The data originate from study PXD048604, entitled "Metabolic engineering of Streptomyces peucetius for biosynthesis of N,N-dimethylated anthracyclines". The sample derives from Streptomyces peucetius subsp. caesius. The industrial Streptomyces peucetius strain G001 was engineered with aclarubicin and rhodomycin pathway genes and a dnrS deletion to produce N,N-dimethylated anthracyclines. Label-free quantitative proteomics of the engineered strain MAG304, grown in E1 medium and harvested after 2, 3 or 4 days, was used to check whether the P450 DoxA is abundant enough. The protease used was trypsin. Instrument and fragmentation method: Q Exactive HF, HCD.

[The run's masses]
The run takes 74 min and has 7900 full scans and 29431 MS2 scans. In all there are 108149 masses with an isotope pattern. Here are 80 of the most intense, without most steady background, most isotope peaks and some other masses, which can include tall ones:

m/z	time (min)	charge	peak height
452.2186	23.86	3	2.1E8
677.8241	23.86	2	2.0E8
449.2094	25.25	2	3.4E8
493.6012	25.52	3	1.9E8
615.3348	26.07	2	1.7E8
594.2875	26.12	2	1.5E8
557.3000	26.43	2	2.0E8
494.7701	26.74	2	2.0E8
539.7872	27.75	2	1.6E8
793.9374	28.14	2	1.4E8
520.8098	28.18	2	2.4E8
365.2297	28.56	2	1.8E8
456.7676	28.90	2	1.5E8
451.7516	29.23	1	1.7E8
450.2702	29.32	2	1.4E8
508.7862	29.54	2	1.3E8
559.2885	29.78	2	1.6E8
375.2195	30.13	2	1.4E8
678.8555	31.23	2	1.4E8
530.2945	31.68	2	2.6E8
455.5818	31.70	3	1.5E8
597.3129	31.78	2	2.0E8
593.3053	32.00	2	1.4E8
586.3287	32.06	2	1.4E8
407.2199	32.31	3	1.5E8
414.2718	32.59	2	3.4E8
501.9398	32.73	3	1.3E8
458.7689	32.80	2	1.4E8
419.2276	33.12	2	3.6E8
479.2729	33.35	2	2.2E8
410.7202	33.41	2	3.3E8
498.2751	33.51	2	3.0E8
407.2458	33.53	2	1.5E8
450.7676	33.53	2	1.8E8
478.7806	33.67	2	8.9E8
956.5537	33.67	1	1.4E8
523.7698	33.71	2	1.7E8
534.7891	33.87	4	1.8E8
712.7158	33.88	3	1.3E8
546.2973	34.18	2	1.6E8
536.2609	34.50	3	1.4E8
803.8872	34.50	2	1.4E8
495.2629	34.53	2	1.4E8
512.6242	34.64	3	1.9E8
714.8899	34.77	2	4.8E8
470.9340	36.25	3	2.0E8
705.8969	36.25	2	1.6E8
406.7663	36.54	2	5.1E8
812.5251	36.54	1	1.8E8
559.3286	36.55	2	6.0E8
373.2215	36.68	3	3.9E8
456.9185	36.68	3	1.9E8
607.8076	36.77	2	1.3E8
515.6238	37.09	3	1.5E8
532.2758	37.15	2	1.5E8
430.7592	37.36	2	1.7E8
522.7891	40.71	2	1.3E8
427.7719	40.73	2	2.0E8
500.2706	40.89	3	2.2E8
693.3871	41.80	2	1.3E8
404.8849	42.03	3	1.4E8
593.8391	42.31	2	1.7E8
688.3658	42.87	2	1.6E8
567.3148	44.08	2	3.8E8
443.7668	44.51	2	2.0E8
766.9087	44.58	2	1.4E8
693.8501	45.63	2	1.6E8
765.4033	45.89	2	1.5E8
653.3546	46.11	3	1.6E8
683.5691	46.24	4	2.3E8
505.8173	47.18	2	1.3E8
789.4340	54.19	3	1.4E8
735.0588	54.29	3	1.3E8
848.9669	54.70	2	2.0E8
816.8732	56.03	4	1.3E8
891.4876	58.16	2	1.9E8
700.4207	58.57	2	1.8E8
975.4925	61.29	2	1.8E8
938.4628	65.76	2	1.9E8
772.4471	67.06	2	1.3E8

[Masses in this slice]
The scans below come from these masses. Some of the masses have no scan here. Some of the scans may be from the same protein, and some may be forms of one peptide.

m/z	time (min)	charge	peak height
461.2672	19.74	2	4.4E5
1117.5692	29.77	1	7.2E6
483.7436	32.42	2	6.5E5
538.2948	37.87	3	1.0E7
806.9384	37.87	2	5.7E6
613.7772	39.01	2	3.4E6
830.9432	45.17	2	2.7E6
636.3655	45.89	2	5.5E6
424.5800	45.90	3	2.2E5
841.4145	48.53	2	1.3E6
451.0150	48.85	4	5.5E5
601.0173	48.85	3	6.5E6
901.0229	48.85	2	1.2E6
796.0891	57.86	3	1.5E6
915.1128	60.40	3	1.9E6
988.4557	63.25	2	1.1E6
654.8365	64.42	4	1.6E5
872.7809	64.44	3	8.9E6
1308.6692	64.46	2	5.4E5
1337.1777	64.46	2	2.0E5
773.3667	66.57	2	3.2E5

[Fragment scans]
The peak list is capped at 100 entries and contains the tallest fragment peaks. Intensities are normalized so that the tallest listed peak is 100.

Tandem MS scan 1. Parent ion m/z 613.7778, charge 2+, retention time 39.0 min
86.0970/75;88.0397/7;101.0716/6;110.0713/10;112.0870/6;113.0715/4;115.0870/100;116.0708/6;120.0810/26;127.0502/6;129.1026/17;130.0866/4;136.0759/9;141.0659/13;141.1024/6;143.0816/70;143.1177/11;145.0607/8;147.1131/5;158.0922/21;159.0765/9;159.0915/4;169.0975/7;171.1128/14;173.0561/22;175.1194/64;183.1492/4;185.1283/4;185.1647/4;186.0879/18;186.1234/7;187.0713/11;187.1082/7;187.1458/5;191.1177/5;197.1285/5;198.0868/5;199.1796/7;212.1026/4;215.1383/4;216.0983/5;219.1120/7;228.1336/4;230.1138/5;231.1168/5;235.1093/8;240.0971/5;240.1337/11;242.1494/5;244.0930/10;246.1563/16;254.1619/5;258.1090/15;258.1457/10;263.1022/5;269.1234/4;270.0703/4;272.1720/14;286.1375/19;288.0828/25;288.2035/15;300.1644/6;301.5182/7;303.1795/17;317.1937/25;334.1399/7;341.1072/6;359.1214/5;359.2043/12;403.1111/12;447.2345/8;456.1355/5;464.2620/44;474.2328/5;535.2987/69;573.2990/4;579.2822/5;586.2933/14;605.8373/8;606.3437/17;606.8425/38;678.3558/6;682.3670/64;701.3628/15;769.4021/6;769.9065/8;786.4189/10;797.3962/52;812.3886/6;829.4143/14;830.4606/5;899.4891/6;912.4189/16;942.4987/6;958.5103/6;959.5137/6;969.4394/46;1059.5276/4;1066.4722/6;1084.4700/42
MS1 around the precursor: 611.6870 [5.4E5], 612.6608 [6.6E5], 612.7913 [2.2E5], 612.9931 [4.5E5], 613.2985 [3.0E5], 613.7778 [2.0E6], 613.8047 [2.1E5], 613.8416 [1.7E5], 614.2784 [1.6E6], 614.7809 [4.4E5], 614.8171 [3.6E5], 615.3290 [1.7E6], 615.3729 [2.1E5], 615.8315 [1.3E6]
Peak labels:
| m/z | ion |
|---|---|
| 175.1194 | y(1) +R |
| 246.1563 | y(2) +A |
| 317.1937 | y(3) +A |
| 464.2620 | y(4) +F |
| 535.2987 | y(5) +A |
| 682.3670 | y(6) +F |
| 797.3962 | y(7) +D |
| 912.4189 | y(8) +D |
| 969.4394 | y(9) +G |
| 1084.4700 | y(10) +D |
| 143.0816 | b(2) +AA |
| 258.1090 | b(3) +D |
| 158.0922 | y(1)-NH3 |
| 300.1644 | y(3)-NH3 |
| 447.2345 | y(4)-NH3 |
| 240.0971 | b(3)-H2O |
| 115.0870 | a(2) |
| 230.1138 | a(3) |
| 159.0765 | int. AD-CO |
| 187.0713 | int. AD |
| 191.1177 | int. FA-CO |
| 219.1120 | int. FA |
| 235.1093 | int. DF-CO |
| 244.0930 | int. ADG |
| 263.1022 | int. DF |
| 288.0828 | int. DGD |
| 334.1399 | int. DFA |
| 359.1214 | int. ADGD |
| 403.1111 | int. DGDD |
| 88.0397 | immonium D |
| 112.0870 | immonium R-NH3 |
| 120.0810 | immonium F |
Peptide call: AADGDDFAFAAR
Reliability: almost certain
Another precursor seems to contribute: DGLLQQVDSPR (2+, m/z 614.32): b(2) 173.0561, y(2) 272.1720, b(3) 286.1375, y(3) 359.2043, y(4) 474.2328, y(5) 573.2990, y(6) 701.3628, y(7) 829.4143, y(8) 942.4987

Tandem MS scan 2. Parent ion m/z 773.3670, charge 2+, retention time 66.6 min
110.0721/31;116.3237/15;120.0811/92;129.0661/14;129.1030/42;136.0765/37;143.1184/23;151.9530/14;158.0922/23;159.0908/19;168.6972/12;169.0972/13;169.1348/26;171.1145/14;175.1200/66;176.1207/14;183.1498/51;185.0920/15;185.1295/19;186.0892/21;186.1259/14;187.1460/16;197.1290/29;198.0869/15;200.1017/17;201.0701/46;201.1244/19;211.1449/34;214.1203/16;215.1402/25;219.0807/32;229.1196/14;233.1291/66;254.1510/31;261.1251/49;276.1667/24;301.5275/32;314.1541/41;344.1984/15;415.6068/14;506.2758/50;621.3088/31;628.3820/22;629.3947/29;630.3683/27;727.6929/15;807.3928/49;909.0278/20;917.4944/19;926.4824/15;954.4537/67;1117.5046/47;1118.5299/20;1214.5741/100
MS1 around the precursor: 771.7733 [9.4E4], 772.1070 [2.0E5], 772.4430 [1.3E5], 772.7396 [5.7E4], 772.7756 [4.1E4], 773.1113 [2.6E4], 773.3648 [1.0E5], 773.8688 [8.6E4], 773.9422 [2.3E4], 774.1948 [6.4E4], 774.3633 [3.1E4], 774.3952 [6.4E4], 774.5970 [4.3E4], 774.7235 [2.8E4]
Peak labels:
| m/z | ion |
|---|---|
| 175.1200 | y(1) +R |
| 276.1667 | y(2) +T |
| 506.2758 | y(4) +VM |
| 621.3088 | y(5) +D |
| 807.3928 | y(6) +W |
| 954.4537 | y(7) +F |
| 1117.5046 | y(8) +Y |
| 1214.5741 | y(9) +P |
| 219.0807 | b(2) +MS |
| 158.0922 | y(1)-NH3 |
| 201.0701 | b(2)-H2O |
| 314.1541 | b(3)-H2O |
| 183.1498 | int. LP-CO |
| 201.1244 | int. SL |
| 211.1449 | int. LP |
| 233.1291 | int. PY-CO |
| 261.1251 | int. PY |
| 120.0811 | immonium F |
| 136.0765 | immonium Y |
| 159.0908 | immonium W |
Peptide call: MSLPYFWDVMTR
Reliability: almost certain

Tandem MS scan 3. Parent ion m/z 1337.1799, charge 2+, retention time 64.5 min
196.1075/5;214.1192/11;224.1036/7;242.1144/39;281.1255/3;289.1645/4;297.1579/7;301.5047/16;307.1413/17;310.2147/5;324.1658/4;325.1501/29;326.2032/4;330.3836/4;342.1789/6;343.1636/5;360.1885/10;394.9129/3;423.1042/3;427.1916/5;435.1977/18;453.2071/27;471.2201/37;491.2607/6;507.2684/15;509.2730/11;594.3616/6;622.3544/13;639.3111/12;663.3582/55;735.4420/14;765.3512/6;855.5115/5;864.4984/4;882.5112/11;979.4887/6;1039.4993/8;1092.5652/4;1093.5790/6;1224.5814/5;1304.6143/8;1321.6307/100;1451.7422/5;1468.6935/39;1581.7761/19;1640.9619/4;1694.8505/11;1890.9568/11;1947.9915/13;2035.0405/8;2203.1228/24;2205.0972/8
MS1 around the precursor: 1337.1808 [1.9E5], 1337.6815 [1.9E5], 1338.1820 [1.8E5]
Peak labels:
| m/z | ion |
|---|---|
| 289.1645 | y(2) +NR |
| 507.2684 | y(4) +AF |
| 663.3582 | y(6) +GV |
| 1039.4993 | y(10) |
| 1224.5814 | y(12) +GQ |
| 1321.6307 | y(13) +P |
| 1468.6935 | y(14) +F |
| 1581.7761 | y(15) +L |
| 1694.8505 | y(16) +L |
| 1890.9568 | y(18) +PV |
| 1947.9915 | y(19) +G |
| 2035.0405 | y(20) +S |
| 2203.1228 | y(22) +PA |
| 242.1144 | b(2) +(+57.02)-PS |
| 343.1636 | b(3) +T |
| 471.2201 | b(4) +Q |
| 639.3111 | b(6) +PA |
| 979.4887 | b(10) |
| 1092.5652 | b(11) +L |
| 1304.6143 | y(13)-NH3 |
| 224.1036 | b(2)-H2O |
| 325.1501 | b(3)-H2O |
| 453.2071 | b(4)-H2O |
| 765.3512 | b(8)-H2O |
| 214.1192 | a(2) |
| 297.1579 | int. QPA |
| 310.2147 | int. PVL |
| 509.2730 | int. PASGPV |
Peptide call: (+57.02)-PSTQPASGPVLLFPGQGGFDGVAFNR
Reliability: more likely than not

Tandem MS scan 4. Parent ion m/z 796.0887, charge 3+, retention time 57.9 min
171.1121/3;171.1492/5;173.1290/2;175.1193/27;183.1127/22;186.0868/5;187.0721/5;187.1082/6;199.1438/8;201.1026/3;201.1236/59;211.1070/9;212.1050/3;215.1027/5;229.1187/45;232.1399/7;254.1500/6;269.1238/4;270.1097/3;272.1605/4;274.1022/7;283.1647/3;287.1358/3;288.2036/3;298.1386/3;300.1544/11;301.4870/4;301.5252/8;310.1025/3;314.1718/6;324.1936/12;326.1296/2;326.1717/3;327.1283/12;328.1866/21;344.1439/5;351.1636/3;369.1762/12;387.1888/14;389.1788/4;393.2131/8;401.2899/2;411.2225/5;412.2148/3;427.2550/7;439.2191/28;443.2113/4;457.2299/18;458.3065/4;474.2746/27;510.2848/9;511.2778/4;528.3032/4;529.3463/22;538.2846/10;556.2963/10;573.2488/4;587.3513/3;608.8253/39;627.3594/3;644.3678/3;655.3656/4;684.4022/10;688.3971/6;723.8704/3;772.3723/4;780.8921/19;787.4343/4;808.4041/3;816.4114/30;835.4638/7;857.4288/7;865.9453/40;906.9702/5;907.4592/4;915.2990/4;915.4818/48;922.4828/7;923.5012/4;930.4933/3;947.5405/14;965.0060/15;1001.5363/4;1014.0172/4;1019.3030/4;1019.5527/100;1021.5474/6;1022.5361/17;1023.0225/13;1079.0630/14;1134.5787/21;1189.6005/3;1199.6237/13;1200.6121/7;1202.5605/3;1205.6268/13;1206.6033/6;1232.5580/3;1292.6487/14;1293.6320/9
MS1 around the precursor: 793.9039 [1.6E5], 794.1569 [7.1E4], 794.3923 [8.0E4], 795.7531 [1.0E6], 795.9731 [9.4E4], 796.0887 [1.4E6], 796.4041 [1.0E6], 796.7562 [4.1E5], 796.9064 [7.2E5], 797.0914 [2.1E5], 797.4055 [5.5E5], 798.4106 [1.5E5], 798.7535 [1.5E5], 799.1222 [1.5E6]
Peak labels:
| m/z | ion |
|---|---|
| 175.1193 | y(1) +R |
| 288.2036 | y(2) +L |
| 401.2899 | y(3) +L |
| 529.3463 | y(4) +Q |
| 644.3678 | y(5) +D |
| 947.5405 | y(7) +FR |
| 474.2746 | y(7)++ |
| 608.8253 | y(10)++ +PGD |
| 723.8704 | y(12)++ +TE |
| 780.8921 | y(13)++ +N |
| 816.4114 | y(14)++ +A |
| 865.9453 | y(15)++ +V |
| 915.4818 | y(16)++ +V |
| 965.0060 | y(17)++ +V |
| 1022.5361 | y(18)++ +D |
| 1079.0630 | y(19)++ +L |
| 229.1187 | b(2) +EV |
| 457.2299 | b(4) +LD |
| 556.2963 | b(5) +V |
| 655.3656 | b(6) +V |
| 1199.6237 | y(10)-NH3 |
| 772.3723 | y(13)-NH3++ |
| 857.4288 | y(15)-NH3++ |
| 906.9702 | y(16)-NH3++ |
| 1014.0172 | y(18)-NH3++ |
| 211.1070 | b(2)-H2O |
| 324.1936 | b(3)-H2O |
| 439.2191 | b(4)-H2O |
| 538.2846 | b(5)-H2O |
| 922.4828 | b(9)-NH3 |
| 201.1236 | a(2) |
| 528.3032 | a(5) |
| 171.1121 | int. VA |
| 171.1492 | int. VV-CO |
| 186.0868 | int. AN |
| 187.1082 | int. DV-CO |
| 199.1438 | int. VV |
| 215.1027 | int. DV |
| 269.1238 | int. ANT-H2O |
| 270.1097 | int. PGD |
| 287.1358 | int. ANT |
| 314.1718 | int. DVV |
| 328.1866 | int. VLD |
| 427.2550 | int. VLDV |
Peptide call: EVLDVVVANTEPGDFRDQLLR with an M+1 precursor
Reliability: almost certain

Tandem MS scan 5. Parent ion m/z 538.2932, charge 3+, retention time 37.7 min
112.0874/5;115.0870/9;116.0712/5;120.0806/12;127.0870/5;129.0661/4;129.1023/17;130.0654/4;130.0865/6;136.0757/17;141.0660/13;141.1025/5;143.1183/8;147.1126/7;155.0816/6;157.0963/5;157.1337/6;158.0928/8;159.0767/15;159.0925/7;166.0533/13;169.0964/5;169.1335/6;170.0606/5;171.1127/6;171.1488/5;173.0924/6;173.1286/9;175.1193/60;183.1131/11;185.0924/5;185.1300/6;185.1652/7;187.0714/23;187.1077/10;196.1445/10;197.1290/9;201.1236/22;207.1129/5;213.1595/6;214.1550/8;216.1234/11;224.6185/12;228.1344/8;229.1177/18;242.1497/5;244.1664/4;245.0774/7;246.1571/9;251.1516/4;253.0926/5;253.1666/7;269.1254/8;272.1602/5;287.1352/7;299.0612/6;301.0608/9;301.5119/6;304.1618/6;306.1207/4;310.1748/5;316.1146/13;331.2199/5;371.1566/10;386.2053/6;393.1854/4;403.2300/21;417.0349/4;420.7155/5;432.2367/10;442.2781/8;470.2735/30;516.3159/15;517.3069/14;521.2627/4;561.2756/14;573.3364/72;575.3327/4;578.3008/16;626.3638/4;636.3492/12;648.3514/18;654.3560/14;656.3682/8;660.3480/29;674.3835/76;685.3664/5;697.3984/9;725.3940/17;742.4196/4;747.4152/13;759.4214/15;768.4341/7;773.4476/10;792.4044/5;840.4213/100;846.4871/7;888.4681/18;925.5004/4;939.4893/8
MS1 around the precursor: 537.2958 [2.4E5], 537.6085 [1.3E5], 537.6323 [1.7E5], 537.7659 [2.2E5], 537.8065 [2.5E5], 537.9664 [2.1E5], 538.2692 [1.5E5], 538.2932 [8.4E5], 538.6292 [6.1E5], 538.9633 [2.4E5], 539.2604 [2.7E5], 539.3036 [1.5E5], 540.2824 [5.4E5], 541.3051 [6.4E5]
Peak labels:
| m/z | ion |
|---|---|
| 175.1193 | y(1) +R |
| 304.1618 | y(2) +E |
| 403.2300 | y(3) +V |
| 516.3159 | y(4) +L |
| 573.3364 | y(5) +G |
| 674.3835 | y(6) +T |
| 773.4476 | y(7) +V |
| 470.2735 | b(4) |
| 654.3560 | b(6) +PS |
| 725.3940 | b(7) +A |
| 840.4213 | b(8) +D |
| 420.7155 | b(8)++ |
| 939.4893 | b(9) +V |
| 158.0928 | y(1)-NH3 |
| 287.1352 | y(2)-NH3 |
| 386.2053 | y(3)-NH3 |
| 656.3682 | y(6)-H2O |
| 253.1666 | b(2)-NH3 |
| 127.0870 | b(2)-NH3++ |
| 636.3492 | b(6)-H2O |
| 442.2781 | a(4) |
| 626.3638 | a(6) |
| 697.3984 | a(7) |
| 141.0660 | int. SA-H2O |
| 143.1183 | int. GL-CO |
| 157.0963 | int. PS-CO |
| 159.0767 | int. SA |
| 171.1127 | int. GL |
| 173.1286 | int. VT-CO |
| 183.1131 | int. VT-H2O |
| 185.0924 | int. PS |
| 185.1652 | int. LV-CO |
| 201.1236 | int. VT |
| 213.1595 | int. LV |
| 229.1177 | int. VE |
| 272.1602 | int. TGL |
| 371.1566 | int. PSAD |
| 112.0874 | immonium R-NH3 |
Peptide call: LRAEPSADVTGLVER
Reliability: almost certain
Another precursor seems to contribute: ADEVVEWAR (2+, m/z 537.77): b(2) 187.0714, y(2) 246.1571, b(3) 316.1146, y(3) 432.2367, y(4) 561.2756, y(5) 660.3480

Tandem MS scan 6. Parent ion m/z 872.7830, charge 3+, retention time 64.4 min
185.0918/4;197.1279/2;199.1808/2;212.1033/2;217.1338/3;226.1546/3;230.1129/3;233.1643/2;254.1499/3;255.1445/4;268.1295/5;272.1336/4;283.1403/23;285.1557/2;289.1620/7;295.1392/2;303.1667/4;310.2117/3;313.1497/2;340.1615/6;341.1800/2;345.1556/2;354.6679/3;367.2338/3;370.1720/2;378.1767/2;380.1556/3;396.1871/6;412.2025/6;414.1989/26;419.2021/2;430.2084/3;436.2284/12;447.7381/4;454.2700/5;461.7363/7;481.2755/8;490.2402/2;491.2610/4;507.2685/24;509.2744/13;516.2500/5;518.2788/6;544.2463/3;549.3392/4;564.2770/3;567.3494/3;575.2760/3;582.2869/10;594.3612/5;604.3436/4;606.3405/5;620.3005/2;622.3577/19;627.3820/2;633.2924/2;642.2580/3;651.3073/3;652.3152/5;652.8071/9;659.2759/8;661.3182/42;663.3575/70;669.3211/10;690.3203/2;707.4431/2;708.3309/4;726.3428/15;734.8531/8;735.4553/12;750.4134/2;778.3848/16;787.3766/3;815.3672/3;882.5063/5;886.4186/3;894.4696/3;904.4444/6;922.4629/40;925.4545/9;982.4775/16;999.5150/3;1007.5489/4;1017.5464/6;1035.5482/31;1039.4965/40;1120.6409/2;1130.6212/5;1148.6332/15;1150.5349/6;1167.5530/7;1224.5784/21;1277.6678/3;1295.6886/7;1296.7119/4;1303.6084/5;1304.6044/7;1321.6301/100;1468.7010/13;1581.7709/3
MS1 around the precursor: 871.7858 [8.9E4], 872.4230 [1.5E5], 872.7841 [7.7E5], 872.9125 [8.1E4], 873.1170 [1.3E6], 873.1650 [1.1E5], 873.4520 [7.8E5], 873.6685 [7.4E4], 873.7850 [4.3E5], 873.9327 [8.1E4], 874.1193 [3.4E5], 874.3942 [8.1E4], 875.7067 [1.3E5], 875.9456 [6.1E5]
Peak labels:
| m/z | ion |
|---|---|
| 289.1620 | y(2) +NR |
| 436.2284 | y(3) +F |
| 507.2685 | y(4) +A |
| 606.3405 | y(5) +V |
| 663.3575 | y(6) +G |
| 778.3848 | y(7) +D |
| 925.4545 | y(8) +F |
| 982.4775 | y(9) +G |
| 1039.4965 | y(10) +G |
| 1167.5530 | y(11) +Q |
| 1224.5784 | y(12) +G |
| 1321.6301 | y(13) +P |
| 661.3182 | y(13)++ |
| 1468.7010 | y(14) +F |
| 734.8531 | y(14)++ |
| 1581.7709 | y(15) +L |
| 185.0918 | b(2) +PS |
| 414.1989 | b(4) +TQ |
| 582.2869 | b(6) +PA |
| 669.3211 | b(7) +S |
| 726.3428 | b(8) +G |
| 922.4629 | b(10) +PV |
| 1035.5482 | b(11) +L |
| 1148.6332 | b(12) +L |
| 272.1336 | y(2)-NH3 |
| 419.2021 | y(3)-NH3 |
| 490.2402 | y(4)-NH3 |
| 1150.5349 | y(11)-NH3 |
| 575.2760 | y(11)-H2O++ |
| 1303.6084 | y(13)-H2O |
| 1304.6044 | y(13)-NH3 |
| 652.3152 | y(13)-H2O++ |
| 652.8071 | y(13)-NH3++ |
| 268.1295 | b(3)-H2O |
| 396.1871 | b(4)-H2O |
| 564.2770 | b(6)-H2O |
| 651.3073 | b(7)-H2O |
| 708.3309 | b(8)-H2O |
| 1017.5464 | b(11)-H2O |
| 1130.6212 | b(12)-H2O |
| 894.4696 | a(10) |
| 1007.5489 | a(11) |
| 1120.6409 | a(12) |
| 197.1279 | int. PV |
| 212.1033 | int. TQ-H2O |
| 230.1129 | int. TQ |
| 254.1499 | int. GPV |
| 283.1403 | int. PGQ |
| 310.2117 | int. PVL |
| 313.1497 | int. PASG |
| 340.1615 | int. PGQG |
| 341.1800 | int. SGPV |
| 367.2338 | int. GPVL |
| 430.2084 | int. FPGQ |
| 509.2744 | int. PASGPV |
Peptide call: PSTQPASGPVLLFPGQGGFDGVAFNR
Reliability: almost certain

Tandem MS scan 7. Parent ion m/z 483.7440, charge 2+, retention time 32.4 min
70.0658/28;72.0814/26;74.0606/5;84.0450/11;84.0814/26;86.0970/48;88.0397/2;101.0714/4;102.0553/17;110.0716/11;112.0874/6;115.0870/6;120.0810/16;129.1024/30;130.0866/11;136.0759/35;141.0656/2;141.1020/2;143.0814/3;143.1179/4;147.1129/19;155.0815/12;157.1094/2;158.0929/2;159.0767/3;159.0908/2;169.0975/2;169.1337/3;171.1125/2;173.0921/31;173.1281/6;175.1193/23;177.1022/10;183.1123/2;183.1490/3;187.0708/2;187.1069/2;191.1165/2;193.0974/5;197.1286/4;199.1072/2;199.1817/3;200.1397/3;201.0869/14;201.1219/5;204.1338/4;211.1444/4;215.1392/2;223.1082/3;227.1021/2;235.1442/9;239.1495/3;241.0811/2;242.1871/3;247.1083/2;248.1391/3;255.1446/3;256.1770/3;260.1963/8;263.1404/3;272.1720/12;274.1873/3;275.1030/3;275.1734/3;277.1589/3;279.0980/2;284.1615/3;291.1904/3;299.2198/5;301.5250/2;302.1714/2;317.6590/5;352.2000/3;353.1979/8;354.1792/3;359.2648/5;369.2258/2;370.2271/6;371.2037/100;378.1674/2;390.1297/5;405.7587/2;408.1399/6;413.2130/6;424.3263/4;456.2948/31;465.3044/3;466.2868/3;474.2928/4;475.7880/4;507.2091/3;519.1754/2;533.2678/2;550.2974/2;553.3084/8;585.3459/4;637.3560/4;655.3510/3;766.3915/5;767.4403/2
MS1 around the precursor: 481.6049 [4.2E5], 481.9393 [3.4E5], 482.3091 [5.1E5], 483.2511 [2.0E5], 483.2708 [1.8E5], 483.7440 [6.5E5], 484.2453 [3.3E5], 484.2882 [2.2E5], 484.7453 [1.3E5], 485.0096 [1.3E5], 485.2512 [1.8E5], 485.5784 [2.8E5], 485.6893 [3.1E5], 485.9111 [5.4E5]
Peak labels:
| m/z | ion |
|---|---|
| 147.1129 | y(1) +K |
| 260.1963 | y(2) +L |
| 359.2648 | y(3) +V |
| 474.2928 | y(4) +D |
| 637.3560 | y(5) +Y |
| 766.3915 | y(6) +E |
| 201.0869 | b(2) +AE |
| 129.1024 | y(1)-H2O |
| 130.0866 | y(1)-NH3 |
| 242.1871 | y(2)-H2O |
| 173.0921 | a(2) |
| 378.1674 | int. YDV |
| 390.1297 | int. EYD-H2O |
| 408.1399 | int. EYD |
| 507.2091 | int. EYDV |
| 72.0814 | immonium V |
| 84.0450 | immonium E-H2O |
| 84.0814 | immonium K-NH3 |
| 86.0970 | immonium L/I |
| 88.0397 | immonium D |
| 102.0553 | immonium E |
| 136.0759 | immonium Y |
Peptide call: AEEYDVLK
Reliability: almost certain

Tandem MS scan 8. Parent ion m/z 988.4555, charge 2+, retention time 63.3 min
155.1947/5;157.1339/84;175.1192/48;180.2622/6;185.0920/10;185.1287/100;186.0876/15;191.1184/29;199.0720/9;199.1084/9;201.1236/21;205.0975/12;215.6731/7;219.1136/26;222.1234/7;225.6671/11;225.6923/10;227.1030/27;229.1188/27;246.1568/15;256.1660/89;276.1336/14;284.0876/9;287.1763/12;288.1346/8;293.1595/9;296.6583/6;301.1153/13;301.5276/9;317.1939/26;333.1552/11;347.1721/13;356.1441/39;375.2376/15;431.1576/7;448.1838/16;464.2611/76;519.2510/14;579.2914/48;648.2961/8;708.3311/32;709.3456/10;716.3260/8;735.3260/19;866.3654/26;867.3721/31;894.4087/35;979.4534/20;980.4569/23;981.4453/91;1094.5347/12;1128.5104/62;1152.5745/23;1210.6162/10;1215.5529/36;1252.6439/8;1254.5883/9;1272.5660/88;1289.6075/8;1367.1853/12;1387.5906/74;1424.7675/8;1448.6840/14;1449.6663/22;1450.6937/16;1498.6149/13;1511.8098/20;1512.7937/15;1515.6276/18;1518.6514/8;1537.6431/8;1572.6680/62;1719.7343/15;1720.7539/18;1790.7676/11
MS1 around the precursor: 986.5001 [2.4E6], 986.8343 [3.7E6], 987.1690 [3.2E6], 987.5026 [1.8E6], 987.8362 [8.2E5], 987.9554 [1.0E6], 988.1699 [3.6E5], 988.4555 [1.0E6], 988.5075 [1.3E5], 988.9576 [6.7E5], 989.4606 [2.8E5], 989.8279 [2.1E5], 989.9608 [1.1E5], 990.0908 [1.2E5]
Peak labels:
| m/z | ion |
|---|---|
| 175.1192 | y(1) +R |
| 246.1568 | y(2) +A |
| 317.1939 | y(3) +A |
| 464.2611 | y(4) +F |
| 579.2914 | y(5) +D |
| 708.3311 | y(6) +E |
| 894.4087 | y(7) +W |
| 981.4453 | y(8) +S |
| 1128.5104 | y(9) +F |
| 1215.5529 | y(10) +S |
| 1272.5660 | y(11) +G |
| 1387.5906 | y(12) +D |
| 1572.6680 | y(14) +GQ |
| 1719.7343 | y(15) +F |
| 1790.7676 | y(16) +A |
| 185.1287 | b(2) +AI |
| 256.1660 | b(3) +A |
| 1498.6149 | y(13)-NH3 |
| 157.1339 | a(2) |
| 186.0876 | int. GQ |
| 191.1184 | int. AF-CO |
| 205.0975 | int. FG |
| 219.1136 | int. AF |
| 276.1336 | int. AFG |
| 301.1153 | int. GQD |
| 333.1552 | int. FGQ |
| 431.1576 | int. WED |
| 448.1838 | int. FGQD |
Peptide call: AIAFGQDGSFSWEDFAAR with an M+1 precursor
Reliability: almost certain

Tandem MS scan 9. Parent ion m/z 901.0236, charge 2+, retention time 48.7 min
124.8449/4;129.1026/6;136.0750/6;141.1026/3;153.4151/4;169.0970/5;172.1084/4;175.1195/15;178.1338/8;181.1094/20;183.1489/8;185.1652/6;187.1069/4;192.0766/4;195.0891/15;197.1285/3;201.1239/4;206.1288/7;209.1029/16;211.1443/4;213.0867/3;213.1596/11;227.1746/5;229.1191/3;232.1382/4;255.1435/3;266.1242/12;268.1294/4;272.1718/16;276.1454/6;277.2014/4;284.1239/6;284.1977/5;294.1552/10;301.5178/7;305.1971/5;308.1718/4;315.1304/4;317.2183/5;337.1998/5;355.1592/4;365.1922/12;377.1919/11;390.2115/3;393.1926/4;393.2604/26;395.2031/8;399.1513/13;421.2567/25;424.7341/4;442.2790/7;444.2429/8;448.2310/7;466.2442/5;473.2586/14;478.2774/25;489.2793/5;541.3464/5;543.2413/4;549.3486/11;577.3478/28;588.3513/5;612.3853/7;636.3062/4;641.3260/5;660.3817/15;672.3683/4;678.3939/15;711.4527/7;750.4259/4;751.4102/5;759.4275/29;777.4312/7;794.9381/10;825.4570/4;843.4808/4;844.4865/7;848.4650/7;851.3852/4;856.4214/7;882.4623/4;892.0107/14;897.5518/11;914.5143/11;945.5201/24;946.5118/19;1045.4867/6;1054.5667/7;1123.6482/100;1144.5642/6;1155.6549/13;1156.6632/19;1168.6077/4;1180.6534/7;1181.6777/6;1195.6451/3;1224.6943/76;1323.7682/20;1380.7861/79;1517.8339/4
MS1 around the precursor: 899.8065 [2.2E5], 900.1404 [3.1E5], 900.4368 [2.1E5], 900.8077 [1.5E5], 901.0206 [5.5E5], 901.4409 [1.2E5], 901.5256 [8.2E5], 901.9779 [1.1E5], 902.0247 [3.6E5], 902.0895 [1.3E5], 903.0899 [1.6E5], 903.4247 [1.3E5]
Peak labels:
| m/z | ion |
|---|---|
| 175.1195 | y(1) +R |
| 272.1718 | y(2) +P |
| 442.2790 | y(4) +AV |
| 541.3464 | y(5) +V |
| 612.3853 | y(6) +A |
| 711.4527 | y(7) +V |
| 897.5518 | y(9) +SV |
| 1123.6482 | y(11) +PE |
| 1224.6943 | y(12) +T |
| 1323.7682 | y(13) +V |
| 1380.7861 | y(14) +G |
| 1517.8339 | y(15) +H |
| 759.4275 | y(15)++ |
| 794.9381 | y(16)++ +A |
| 844.4865 | y(17)++ +V |
| 213.1596 | b(2) +LV |
| 284.1977 | b(3) +A |
| 421.2567 | b(4) +H |
| 478.2774 | b(5) +G |
| 577.3478 | b(6) +V |
| 678.3939 | b(7) +T |
| 255.1435 | y(2)-NH3 |
| 750.4259 | y(15)-H2O++ |
| 660.3817 | b(7)-H2O |
| 185.1652 | a(2) |
| 393.2604 | a(4) |
| 549.3486 | a(6) |
| 892.0107 | p-H2O++ |
| 169.0970 | int. SV-H2O |
| 181.1094 | int. AH-CO |
| 187.1069 | int. SV |
| 195.0891 | int. HG |
| 197.1285 | int. VP |
| 201.1239 | int. VT |
| 209.1029 | int. AH |
| 266.1242 | int. AHG |
| 294.1552 | int. HGV |
| 308.1718 | int. VAH |
| 365.1922 | int. VAHG |
| 395.2031 | int. HGVT |
Peptide call: LVAHGVTPESVVAVAVPR
Reliability: almost certain

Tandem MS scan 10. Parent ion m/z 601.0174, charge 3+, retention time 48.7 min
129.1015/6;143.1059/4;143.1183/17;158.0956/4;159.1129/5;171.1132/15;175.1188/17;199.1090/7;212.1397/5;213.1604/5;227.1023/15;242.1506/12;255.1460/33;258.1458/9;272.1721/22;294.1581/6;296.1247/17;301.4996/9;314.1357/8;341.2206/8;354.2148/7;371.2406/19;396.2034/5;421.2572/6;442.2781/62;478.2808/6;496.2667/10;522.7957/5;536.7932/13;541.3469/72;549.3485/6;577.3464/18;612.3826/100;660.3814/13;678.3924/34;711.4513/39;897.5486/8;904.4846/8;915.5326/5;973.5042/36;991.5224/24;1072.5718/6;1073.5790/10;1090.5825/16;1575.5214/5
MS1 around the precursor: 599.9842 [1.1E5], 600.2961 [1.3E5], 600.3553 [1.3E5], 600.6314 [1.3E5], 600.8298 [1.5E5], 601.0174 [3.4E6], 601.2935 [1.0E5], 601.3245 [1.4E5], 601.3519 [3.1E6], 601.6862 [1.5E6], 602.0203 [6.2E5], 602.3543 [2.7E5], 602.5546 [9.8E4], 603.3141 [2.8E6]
The same neutral mass as scan 9, in a different charge state and at about the same time. Recurring here: scan 9's b(7), y(1), y(2), y(4), y(5), y(6), y(7) and y(9).
Peak labels:
| m/z | ion |
|---|---|
| 175.1188 | y(1) +R |
| 272.1721 | y(2) +P |
| 371.2406 | y(3) +V |
| 442.2781 | y(4) +A |
| 541.3469 | y(5) +V |
| 612.3826 | y(6) +A |
| 711.4513 | y(7) +V |
| 897.5486 | y(9) +SV |
| 213.1604 | b(2) +LV |
| 421.2572 | b(4) +AH |
| 478.2808 | b(5) +G |
| 577.3464 | b(6) +V |
| 678.3924 | b(7) +T |
| 904.4846 | b(9) +PE |
| 991.5224 | b(10) +S |
| 496.2667 | b(10)++ |
| 1090.5825 | b(11) +V |
| 158.0956 | y(1)-NH3 |
| 255.1460 | y(2)-NH3 |
| 354.2148 | y(3)-NH3 |
| 660.3814 | b(7)-H2O |
| 973.5042 | b(10)-H2O |
| 1072.5718 | b(11)-H2O |
| 536.7932 | b(11)-H2O++ |
| 549.3485 | a(6) |
| 143.1183 | int. VA-CO |
| 171.1132 | int. VA |
| 199.1090 | int. TP |
| 227.1023 | int. PE |
| 242.1506 | int. AVA |
| 258.1458 | int. GVT |
| 294.1581 | int. HGV |
| 296.1247 | int. PES-H2O |
| 314.1357 | int. PES |
| 341.2206 | int. VAVA |
Peptide call: LVAHGVTPESVVAVAVPR
Reliability: almost certain

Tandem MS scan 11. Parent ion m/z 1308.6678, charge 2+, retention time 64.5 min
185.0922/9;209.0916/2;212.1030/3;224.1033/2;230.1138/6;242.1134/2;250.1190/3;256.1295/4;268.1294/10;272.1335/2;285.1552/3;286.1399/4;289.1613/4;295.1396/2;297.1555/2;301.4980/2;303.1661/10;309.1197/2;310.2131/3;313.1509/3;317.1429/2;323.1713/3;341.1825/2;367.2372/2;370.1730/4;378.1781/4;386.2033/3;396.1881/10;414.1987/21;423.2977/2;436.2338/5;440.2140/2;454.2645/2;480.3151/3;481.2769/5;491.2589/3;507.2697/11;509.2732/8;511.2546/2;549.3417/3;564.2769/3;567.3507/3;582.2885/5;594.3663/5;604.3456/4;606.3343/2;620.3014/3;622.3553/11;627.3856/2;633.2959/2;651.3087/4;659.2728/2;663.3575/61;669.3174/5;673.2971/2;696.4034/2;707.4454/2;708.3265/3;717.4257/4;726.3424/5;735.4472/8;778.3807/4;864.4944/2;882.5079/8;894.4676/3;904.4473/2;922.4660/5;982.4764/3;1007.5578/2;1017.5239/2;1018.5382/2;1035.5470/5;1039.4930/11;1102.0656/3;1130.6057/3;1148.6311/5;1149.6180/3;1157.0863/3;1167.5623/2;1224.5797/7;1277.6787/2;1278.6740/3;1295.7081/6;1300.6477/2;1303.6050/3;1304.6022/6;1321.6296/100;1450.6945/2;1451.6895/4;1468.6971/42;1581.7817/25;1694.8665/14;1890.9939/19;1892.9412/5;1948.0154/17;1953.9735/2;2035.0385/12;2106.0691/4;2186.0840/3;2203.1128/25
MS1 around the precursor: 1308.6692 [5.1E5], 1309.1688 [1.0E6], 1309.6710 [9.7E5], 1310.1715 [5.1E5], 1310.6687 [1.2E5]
The same neutral mass as scan 6, at another charge and at about the same time. Recurring here: scan 6's y(7), y(9), y(10), y(11), y(12), y(13), y(14) and y(15).
Peak labels:
| m/z | ion |
|---|---|
| 289.1613 | y(2) +NR |
| 436.2338 | y(3) +F |
| 507.2697 | y(4) +A |
| 606.3343 | y(5) +V |
| 663.3575 | y(6) +G |
| 778.3807 | y(7) +D |
| 982.4764 | y(9) +GF |
| 1039.4930 | y(10) +G |
| 1167.5623 | y(11) +Q |
| 1224.5797 | y(12) +G |
| 1321.6296 | y(13) +P |
| 1468.6971 | y(14) +F |
| 1581.7817 | y(15) +L |
| 1694.8665 | y(16) +L |
| 1890.9939 | y(18) +PV |
| 1948.0154 | y(19) +G |
| 2035.0385 | y(20) +S |
| 2106.0691 | y(21) +A |
| 2203.1128 | y(22) +P |
| 1102.0656 | y(22)++ |
| 185.0922 | b(2) +PS |
| 286.1399 | b(3) +T |
| 414.1987 | b(4) +Q |
| 511.2546 | b(5) +P |
| 582.2885 | b(6) +A |
| 669.3174 | b(7) +S |
| 726.3424 | b(8) +G |
| 922.4660 | b(10) +PV |
| 1035.5470 | b(11) +L |
| 1148.6311 | b(12) +L |
| 1295.7081 | b(13) +F |
| 1953.9735 | b(20) |
| 272.1335 | y(2)-NH3 |
| 1303.6050 | y(13)-H2O |
| 1304.6022 | y(13)-NH3 |
| 1450.6945 | y(14)-H2O |
| 1451.6895 | y(14)-NH3 |
| 2186.0840 | y(22)-NH3 |
| 1157.0863 | y(23)-H2O++ |
| 268.1294 | b(3)-H2O |
| 396.1881 | b(4)-H2O |
| 564.2769 | b(6)-H2O |
| 651.3087 | b(7)-H2O |
| 708.3265 | b(8)-H2O |
| 904.4473 | b(10)-H2O |
| 1017.5239 | b(11)-H2O |
| 1018.5382 | b(11)-NH3 |
| 1130.6057 | b(12)-H2O |
| 1277.6787 | b(13)-H2O |
| 1278.6740 | b(13)-NH3 |
| 386.2033 | a(4) |
| 894.4676 | a(10) |
| 1007.5578 | a(11) |
| 212.1030 | int. TQ-H2O |
| 224.1033 | int. SGP-H2O |
| 230.1138 | int. TQ |
| 242.1134 | int. SGP |
| 256.1295 | int. PAS |
| 297.1555 | int. QPA |
| 310.2131 | int. PVL |
| 313.1509 | int. PASG |
| 317.1429 | int. STQ |
| 341.1825 | int. SGPV |
| 367.2372 | int. GPVL |
| 423.2977 | int. PVLL |
| 509.2732 | int. PASGPV |
Peptide call: PSTQPASGPVLLFPGQGGFDGVAFNR
Reliability: almost certain

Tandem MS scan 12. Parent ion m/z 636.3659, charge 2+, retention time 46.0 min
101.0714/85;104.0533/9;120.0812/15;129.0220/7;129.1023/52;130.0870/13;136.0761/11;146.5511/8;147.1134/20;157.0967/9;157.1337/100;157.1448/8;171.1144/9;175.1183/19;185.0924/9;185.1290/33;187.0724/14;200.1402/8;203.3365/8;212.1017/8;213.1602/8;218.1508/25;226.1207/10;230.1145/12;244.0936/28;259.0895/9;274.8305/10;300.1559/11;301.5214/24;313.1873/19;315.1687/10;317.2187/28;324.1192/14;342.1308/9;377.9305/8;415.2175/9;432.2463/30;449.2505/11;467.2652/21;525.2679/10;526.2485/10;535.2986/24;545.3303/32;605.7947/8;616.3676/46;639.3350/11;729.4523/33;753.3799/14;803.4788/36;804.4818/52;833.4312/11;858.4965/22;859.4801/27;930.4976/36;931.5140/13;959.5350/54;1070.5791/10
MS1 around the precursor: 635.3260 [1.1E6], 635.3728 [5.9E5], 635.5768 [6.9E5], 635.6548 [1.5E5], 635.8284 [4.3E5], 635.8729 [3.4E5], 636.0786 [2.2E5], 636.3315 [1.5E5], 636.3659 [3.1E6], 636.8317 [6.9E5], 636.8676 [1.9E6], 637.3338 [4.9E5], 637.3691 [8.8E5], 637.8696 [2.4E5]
Peak labels:
| m/z | ion |
|---|---|
| 147.1134 | y(1) +K |
| 218.1508 | y(2) +A |
| 317.2187 | y(3) +V |
| 432.2463 | y(4) +D |
| 545.3303 | y(5) +L |
| 616.3676 | y(6) +A |
| 729.4523 | y(7) +L |
| 858.4965 | y(8) +E |
| 959.5350 | y(9) +T |
| 185.1290 | b(2) +AL |
| 313.1873 | b(3) +Q |
| 129.1023 | y(1)-H2O |
| 130.0870 | y(1)-NH3 |
| 200.1402 | y(2)-H2O |
| 415.2175 | y(4)-NH3 |
| 1070.5791 | y(10)-NH3 |
| 535.2986 | y(10)-H2O++ |
| 525.2679 | b(5)-H2O |
| 526.2485 | b(5)-NH3 |
| 639.3350 | b(6)-NH3 |
| 157.1337 | a(2) |
| 171.1144 | int. VA |
| 212.1017 | int. QT-H2O |
| 230.1145 | int. QT |
| 300.1559 | int. ALD |
| 101.0714 | immonium Q |
Peptide call: ALQTELALDVAK
Reliability: almost certain

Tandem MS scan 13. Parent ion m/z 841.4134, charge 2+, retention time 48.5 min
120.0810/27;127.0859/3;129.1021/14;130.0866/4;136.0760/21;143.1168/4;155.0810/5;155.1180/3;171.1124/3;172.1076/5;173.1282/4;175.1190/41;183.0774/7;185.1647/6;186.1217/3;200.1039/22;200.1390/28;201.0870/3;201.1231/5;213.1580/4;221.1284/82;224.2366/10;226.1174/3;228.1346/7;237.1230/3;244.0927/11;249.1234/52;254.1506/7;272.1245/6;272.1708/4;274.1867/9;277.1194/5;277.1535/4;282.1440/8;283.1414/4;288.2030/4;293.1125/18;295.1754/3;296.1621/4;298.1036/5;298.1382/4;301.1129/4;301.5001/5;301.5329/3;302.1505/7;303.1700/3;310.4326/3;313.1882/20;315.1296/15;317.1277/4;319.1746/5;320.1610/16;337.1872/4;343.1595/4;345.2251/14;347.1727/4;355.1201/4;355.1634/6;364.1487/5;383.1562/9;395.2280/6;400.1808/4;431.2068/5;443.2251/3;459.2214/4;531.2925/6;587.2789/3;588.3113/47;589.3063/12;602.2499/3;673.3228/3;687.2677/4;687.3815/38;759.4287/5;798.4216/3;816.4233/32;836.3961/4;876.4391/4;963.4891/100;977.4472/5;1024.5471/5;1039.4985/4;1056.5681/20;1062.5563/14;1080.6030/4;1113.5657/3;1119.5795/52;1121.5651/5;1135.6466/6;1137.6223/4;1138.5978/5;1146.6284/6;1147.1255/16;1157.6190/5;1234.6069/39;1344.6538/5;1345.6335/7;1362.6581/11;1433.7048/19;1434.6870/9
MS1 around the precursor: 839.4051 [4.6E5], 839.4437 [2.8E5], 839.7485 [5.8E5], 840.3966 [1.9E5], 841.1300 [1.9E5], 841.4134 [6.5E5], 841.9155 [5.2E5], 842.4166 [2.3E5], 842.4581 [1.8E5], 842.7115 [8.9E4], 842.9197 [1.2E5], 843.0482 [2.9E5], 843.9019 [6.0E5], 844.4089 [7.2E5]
Peak labels:
| m/z | ion |
|---|---|
| 175.1190 | y(1) +R |
| 274.1867 | y(2) +V |
| 345.2251 | y(3) +A |
| 531.2925 | y(5) +GE |
| 588.3113 | y(6) +G |
| 687.3815 | y(7) +V |
| 816.4233 | y(8) +E |
| 963.4891 | y(9) +F |
| 1062.5563 | y(10) +V |
| 1119.5795 | y(11) +G |
| 1234.6069 | y(12) +D |
| 1362.6581 | y(13) +Q |
| 1433.7048 | y(14) +A |
| 249.1234 | b(2) +TF |
| 320.1610 | b(3) +A |
| 1344.6538 | y(13)-H2O |
| 1345.6335 | y(13)-NH3 |
| 673.3228 | y(13)-NH3++ |
| 302.1505 | b(3)-H2O |
| 221.1284 | a(2) |
| 143.1168 | int. AV-CO |
| 171.1124 | int. AV |
| 172.1076 | int. AQ-CO |
| 183.0774 | int. EA-H2O |
| 200.1039 | int. AQ |
| 201.0870 | int. EA |
| 244.0927 | int. QD |
| 272.1245 | int. DGV |
| 277.1194 | int. FE |
| 301.1129 | int. QDG |
| 315.1296 | int. AQD |
| 343.1595 | int. EVGG |
| 347.1727 | int. FAQ |
| 400.1808 | int. QDGV |
| 120.0810 | immonium F |
Peptide call: TFAQDGVFEVGGEAVR
Reliability: almost certain

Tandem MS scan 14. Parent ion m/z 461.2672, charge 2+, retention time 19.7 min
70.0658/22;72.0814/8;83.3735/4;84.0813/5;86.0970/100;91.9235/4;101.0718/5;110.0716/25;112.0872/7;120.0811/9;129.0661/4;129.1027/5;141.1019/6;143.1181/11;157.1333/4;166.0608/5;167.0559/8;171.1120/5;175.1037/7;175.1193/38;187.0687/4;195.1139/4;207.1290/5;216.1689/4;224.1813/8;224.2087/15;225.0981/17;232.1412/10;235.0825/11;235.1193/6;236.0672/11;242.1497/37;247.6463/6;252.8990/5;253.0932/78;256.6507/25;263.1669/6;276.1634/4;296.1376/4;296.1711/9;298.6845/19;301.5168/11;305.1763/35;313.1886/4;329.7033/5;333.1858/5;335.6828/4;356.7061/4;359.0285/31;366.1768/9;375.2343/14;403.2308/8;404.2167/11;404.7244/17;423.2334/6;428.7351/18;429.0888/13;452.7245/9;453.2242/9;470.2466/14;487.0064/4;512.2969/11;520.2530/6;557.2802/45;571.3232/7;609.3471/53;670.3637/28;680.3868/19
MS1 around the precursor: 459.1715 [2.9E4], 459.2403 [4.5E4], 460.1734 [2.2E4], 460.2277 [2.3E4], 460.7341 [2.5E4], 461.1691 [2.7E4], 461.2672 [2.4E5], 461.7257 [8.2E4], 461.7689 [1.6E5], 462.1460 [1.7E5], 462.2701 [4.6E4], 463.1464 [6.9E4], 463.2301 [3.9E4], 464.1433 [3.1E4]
Peak labels:
| m/z | ion |
|---|---|
| 175.1193 | y(1) +R |
| 375.2343 | y(3) +TV |
| 512.2969 | y(4) +H |
| 256.6507 | y(4)++ |
| 609.3471 | y(5) +P |
| 305.1763 | y(5)++ |
| 680.3868 | y(6) +A |
| 129.0661 | b(2) +AG |
| 242.1497 | b(3) +I |
| 313.1886 | b(4) +A |
| 247.6463 | y(4)-H2O++ |
| 296.1711 | y(5)-H2O++ |
| 101.0718 | a(2) |
| 143.1181 | int. GI-CO |
| 171.1120 | int. GI |
| 235.1193 | int. PH |
| 70.0658 | immonium P |
| 72.0814 | immonium V |
| 86.0970 | immonium L/I |
| 110.0716 | immonium H |
| 112.0872 | immonium R-NH3 |
Peptide call: AGIAPHTVR
Reliability: almost certain

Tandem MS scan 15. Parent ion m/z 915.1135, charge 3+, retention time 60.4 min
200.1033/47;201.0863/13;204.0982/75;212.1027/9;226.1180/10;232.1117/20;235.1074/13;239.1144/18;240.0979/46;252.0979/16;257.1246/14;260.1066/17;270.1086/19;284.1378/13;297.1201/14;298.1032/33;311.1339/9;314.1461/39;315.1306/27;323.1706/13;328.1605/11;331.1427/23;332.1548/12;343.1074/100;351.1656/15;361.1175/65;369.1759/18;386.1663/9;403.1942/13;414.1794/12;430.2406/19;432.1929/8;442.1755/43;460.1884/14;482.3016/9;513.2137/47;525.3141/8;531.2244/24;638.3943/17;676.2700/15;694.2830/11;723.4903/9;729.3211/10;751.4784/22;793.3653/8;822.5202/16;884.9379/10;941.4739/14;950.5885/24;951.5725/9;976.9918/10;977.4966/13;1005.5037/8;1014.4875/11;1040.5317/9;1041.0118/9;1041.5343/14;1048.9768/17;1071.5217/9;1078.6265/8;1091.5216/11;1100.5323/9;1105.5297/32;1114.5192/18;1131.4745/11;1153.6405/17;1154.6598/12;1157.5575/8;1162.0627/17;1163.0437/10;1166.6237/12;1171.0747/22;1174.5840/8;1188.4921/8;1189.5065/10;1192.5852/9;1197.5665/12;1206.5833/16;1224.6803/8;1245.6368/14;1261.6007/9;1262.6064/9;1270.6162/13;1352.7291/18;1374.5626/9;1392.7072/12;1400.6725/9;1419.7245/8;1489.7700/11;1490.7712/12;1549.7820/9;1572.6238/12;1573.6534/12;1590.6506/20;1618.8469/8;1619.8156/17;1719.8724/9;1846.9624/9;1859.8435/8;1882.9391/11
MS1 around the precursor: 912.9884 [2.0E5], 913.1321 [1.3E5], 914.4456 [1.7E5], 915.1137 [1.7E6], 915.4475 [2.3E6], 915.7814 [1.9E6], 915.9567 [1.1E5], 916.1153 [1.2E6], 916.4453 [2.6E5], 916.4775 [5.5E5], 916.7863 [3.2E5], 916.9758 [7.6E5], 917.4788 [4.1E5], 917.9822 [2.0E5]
Peak labels:
| m/z | ion |
|---|---|
| 204.0982 | y(2) +QG |
| 332.1548 | y(3) +Q |
| 403.1942 | y(4) +A |
| 201.0863 | b(2) +EA |
| 361.1175 | b(3) +C(+57.02) |
| 460.1884 | b(4) +V |
| 531.2244 | b(5) +A |
| 694.2830 | b(6) +Y |
| 793.3653 | b(7) +V |
| 1188.4921 | b(10) +EEH |
| 1374.5626 | b(11) +W |
| 1590.6506 | b(13) +TD |
| 1859.8435 | b(15) +LR |
| 1014.4875 | b(17)++ +PA |
| 1114.5192 | b(19)++ +SL |
| 1171.0747 | b(20)++ +I |
| 1206.5833 | b(21)++ +A |
| 1270.6162 | b(22)++ +Q |
| 314.1461 | y(3)-H2O |
| 315.1306 | y(3)-NH3 |
| 386.1663 | y(4)-NH3 |
| 1352.7291 | y(13)-NH3 |
| 343.1074 | b(3)-H2O |
| 442.1755 | b(4)-H2O |
| 513.2137 | b(5)-H2O |
| 676.2700 | b(6)-H2O |
| 729.3211 | b(12)-H2O++ |
| 1572.6238 | b(13)-H2O |
| 1048.9768 | b(18)-H2O++ |
| 1105.5297 | b(19)-H2O++ |
| 1162.0627 | b(20)-H2O++ |
| 1197.5665 | b(21)-H2O++ |
| 1261.6007 | b(22)-H2O++ |
| 432.1929 | a(4) |
| 200.1033 | int. AQ |
| 232.1117 | int. C(+57.02)V-CO |
| 235.1074 | int. AY |
| 257.1246 | int. QQ |
| 260.1066 | int. C(+57.02)V |
| 328.1605 | int. AQQ |
| 331.1427 | int. AC(+57.02)V |
Peptide call: EAC(+57.02)VAYVEEHWTDLRPASLIAQQG
Reliability: almost certain

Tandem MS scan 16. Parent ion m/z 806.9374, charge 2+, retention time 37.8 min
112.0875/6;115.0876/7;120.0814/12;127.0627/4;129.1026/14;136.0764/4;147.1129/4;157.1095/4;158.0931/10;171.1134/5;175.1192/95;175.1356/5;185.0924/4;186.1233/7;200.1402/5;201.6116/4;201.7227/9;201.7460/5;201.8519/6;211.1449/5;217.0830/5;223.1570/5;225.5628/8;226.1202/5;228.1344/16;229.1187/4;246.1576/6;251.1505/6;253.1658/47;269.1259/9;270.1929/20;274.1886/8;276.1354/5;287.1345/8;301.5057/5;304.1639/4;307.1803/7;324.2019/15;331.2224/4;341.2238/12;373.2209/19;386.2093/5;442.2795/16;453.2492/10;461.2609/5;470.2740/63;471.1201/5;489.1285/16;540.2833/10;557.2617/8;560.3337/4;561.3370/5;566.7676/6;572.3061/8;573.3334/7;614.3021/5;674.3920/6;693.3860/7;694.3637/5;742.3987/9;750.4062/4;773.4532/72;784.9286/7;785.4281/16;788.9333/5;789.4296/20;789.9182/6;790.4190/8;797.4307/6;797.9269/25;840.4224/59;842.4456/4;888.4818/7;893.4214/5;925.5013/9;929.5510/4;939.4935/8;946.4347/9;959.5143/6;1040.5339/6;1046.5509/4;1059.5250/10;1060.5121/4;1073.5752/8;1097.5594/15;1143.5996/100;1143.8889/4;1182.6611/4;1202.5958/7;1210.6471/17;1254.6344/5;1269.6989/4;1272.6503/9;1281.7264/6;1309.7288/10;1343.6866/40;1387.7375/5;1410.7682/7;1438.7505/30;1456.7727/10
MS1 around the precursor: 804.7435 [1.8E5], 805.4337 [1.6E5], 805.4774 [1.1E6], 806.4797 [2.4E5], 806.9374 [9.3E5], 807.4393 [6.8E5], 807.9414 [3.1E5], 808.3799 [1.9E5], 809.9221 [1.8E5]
The same neutral mass as scan 5, at another charge and at about the same time. Recurring here: that scan's b(4), b(8), b(9), y(1), y(2), y(5), y(6) and y(7).
Peak labels:
| m/z | ion |
|---|---|
| 175.1192 | y(1) +R |
| 304.1639 | y(2) +E |
| 573.3334 | y(5) +GLV |
| 674.3920 | y(6) +T |
| 773.4532 | y(7) +V |
| 888.4818 | y(8) +D |
| 959.5143 | y(9) +A |
| 1046.5509 | y(10) +S |
| 1143.5996 | y(11) +P |
| 572.3061 | y(11)++ |
| 1272.6503 | y(12) +E |
| 1343.6866 | y(13) +A |
| 750.4062 | y(14)++ +R |
| 270.1929 | b(2) +LR |
| 470.2740 | b(4) +AE |
| 840.4224 | b(8) |
| 939.4935 | b(9) +V |
| 1040.5339 | b(10) +T |
| 1097.5594 | b(11) +G |
| 1210.6471 | b(12) +L |
| 1309.7288 | b(13) +V |
| 1438.7505 | b(14) +E |
| 157.1095 | y(1)-H2O |
| 158.0931 | y(1)-NH3 |
| 287.1345 | y(2)-NH3 |
| 386.2093 | y(3)-NH3 |
| 1254.6344 | y(12)-H2O |
| 253.1658 | b(2)-NH3 |
| 324.2019 | b(3)-NH3 |
| 453.2492 | b(4)-NH3 |
| 540.2833 | b(11)-H2O++ |
| 442.2795 | a(4) |
| 1281.7264 | a(13) |
| 1410.7682 | a(14) |
| 797.9269 | p-H2O++ |
| 171.1134 | int. GL |
| 185.0924 | int. PS |
| 229.1187 | int. VE |
| 112.0875 | immonium R-NH3 |
Peptide call: LRAEPSADVTGLVER
Reliability: almost certain

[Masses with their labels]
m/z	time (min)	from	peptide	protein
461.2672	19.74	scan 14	AGIAPHTVR	-
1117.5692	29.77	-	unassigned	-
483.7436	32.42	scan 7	AEEYDVLK	-
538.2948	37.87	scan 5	LRAEPSADVTGLVER	-
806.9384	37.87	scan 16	LRAEPSADVTGLVER	-
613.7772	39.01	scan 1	AADGDDFAFAAR	-
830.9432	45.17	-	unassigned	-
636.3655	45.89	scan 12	ALQTELALDVAK	-
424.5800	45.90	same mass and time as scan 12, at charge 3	ALQTELALDVAK	-
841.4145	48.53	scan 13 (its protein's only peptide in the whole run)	TFAQDGVFEVGGEAVR	dpsH (rests on one peptide)
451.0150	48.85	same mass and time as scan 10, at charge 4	LVAHGVTPESVVAVAVPR	-
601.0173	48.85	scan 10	LVAHGVTPESVVAVAVPR	-
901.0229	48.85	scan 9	LVAHGVTPESVVAVAVPR	-
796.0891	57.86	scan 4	EVLDVVVANTEPGDFRDQLLR with an M+1 precursor	-
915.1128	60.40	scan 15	EAC(+57.02)VAYVEEHWTDLRPASLIAQQG	-
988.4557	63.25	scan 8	AIAFGQDGSFSWEDFAAR with an M+1 precursor	-
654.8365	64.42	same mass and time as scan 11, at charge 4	PSTQPASGPVLLFPGQGGFDGVAFNR	-
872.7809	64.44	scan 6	PSTQPASGPVLLFPGQGGFDGVAFNR	-
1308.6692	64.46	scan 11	PSTQPASGPVLLFPGQGGFDGVAFNR	-
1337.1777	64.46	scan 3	(+57.02)-PSTQPASGPVLLFPGQGGFDGVAFNR (uncertain)	-
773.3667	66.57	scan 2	MSLPYFWDVMTR	-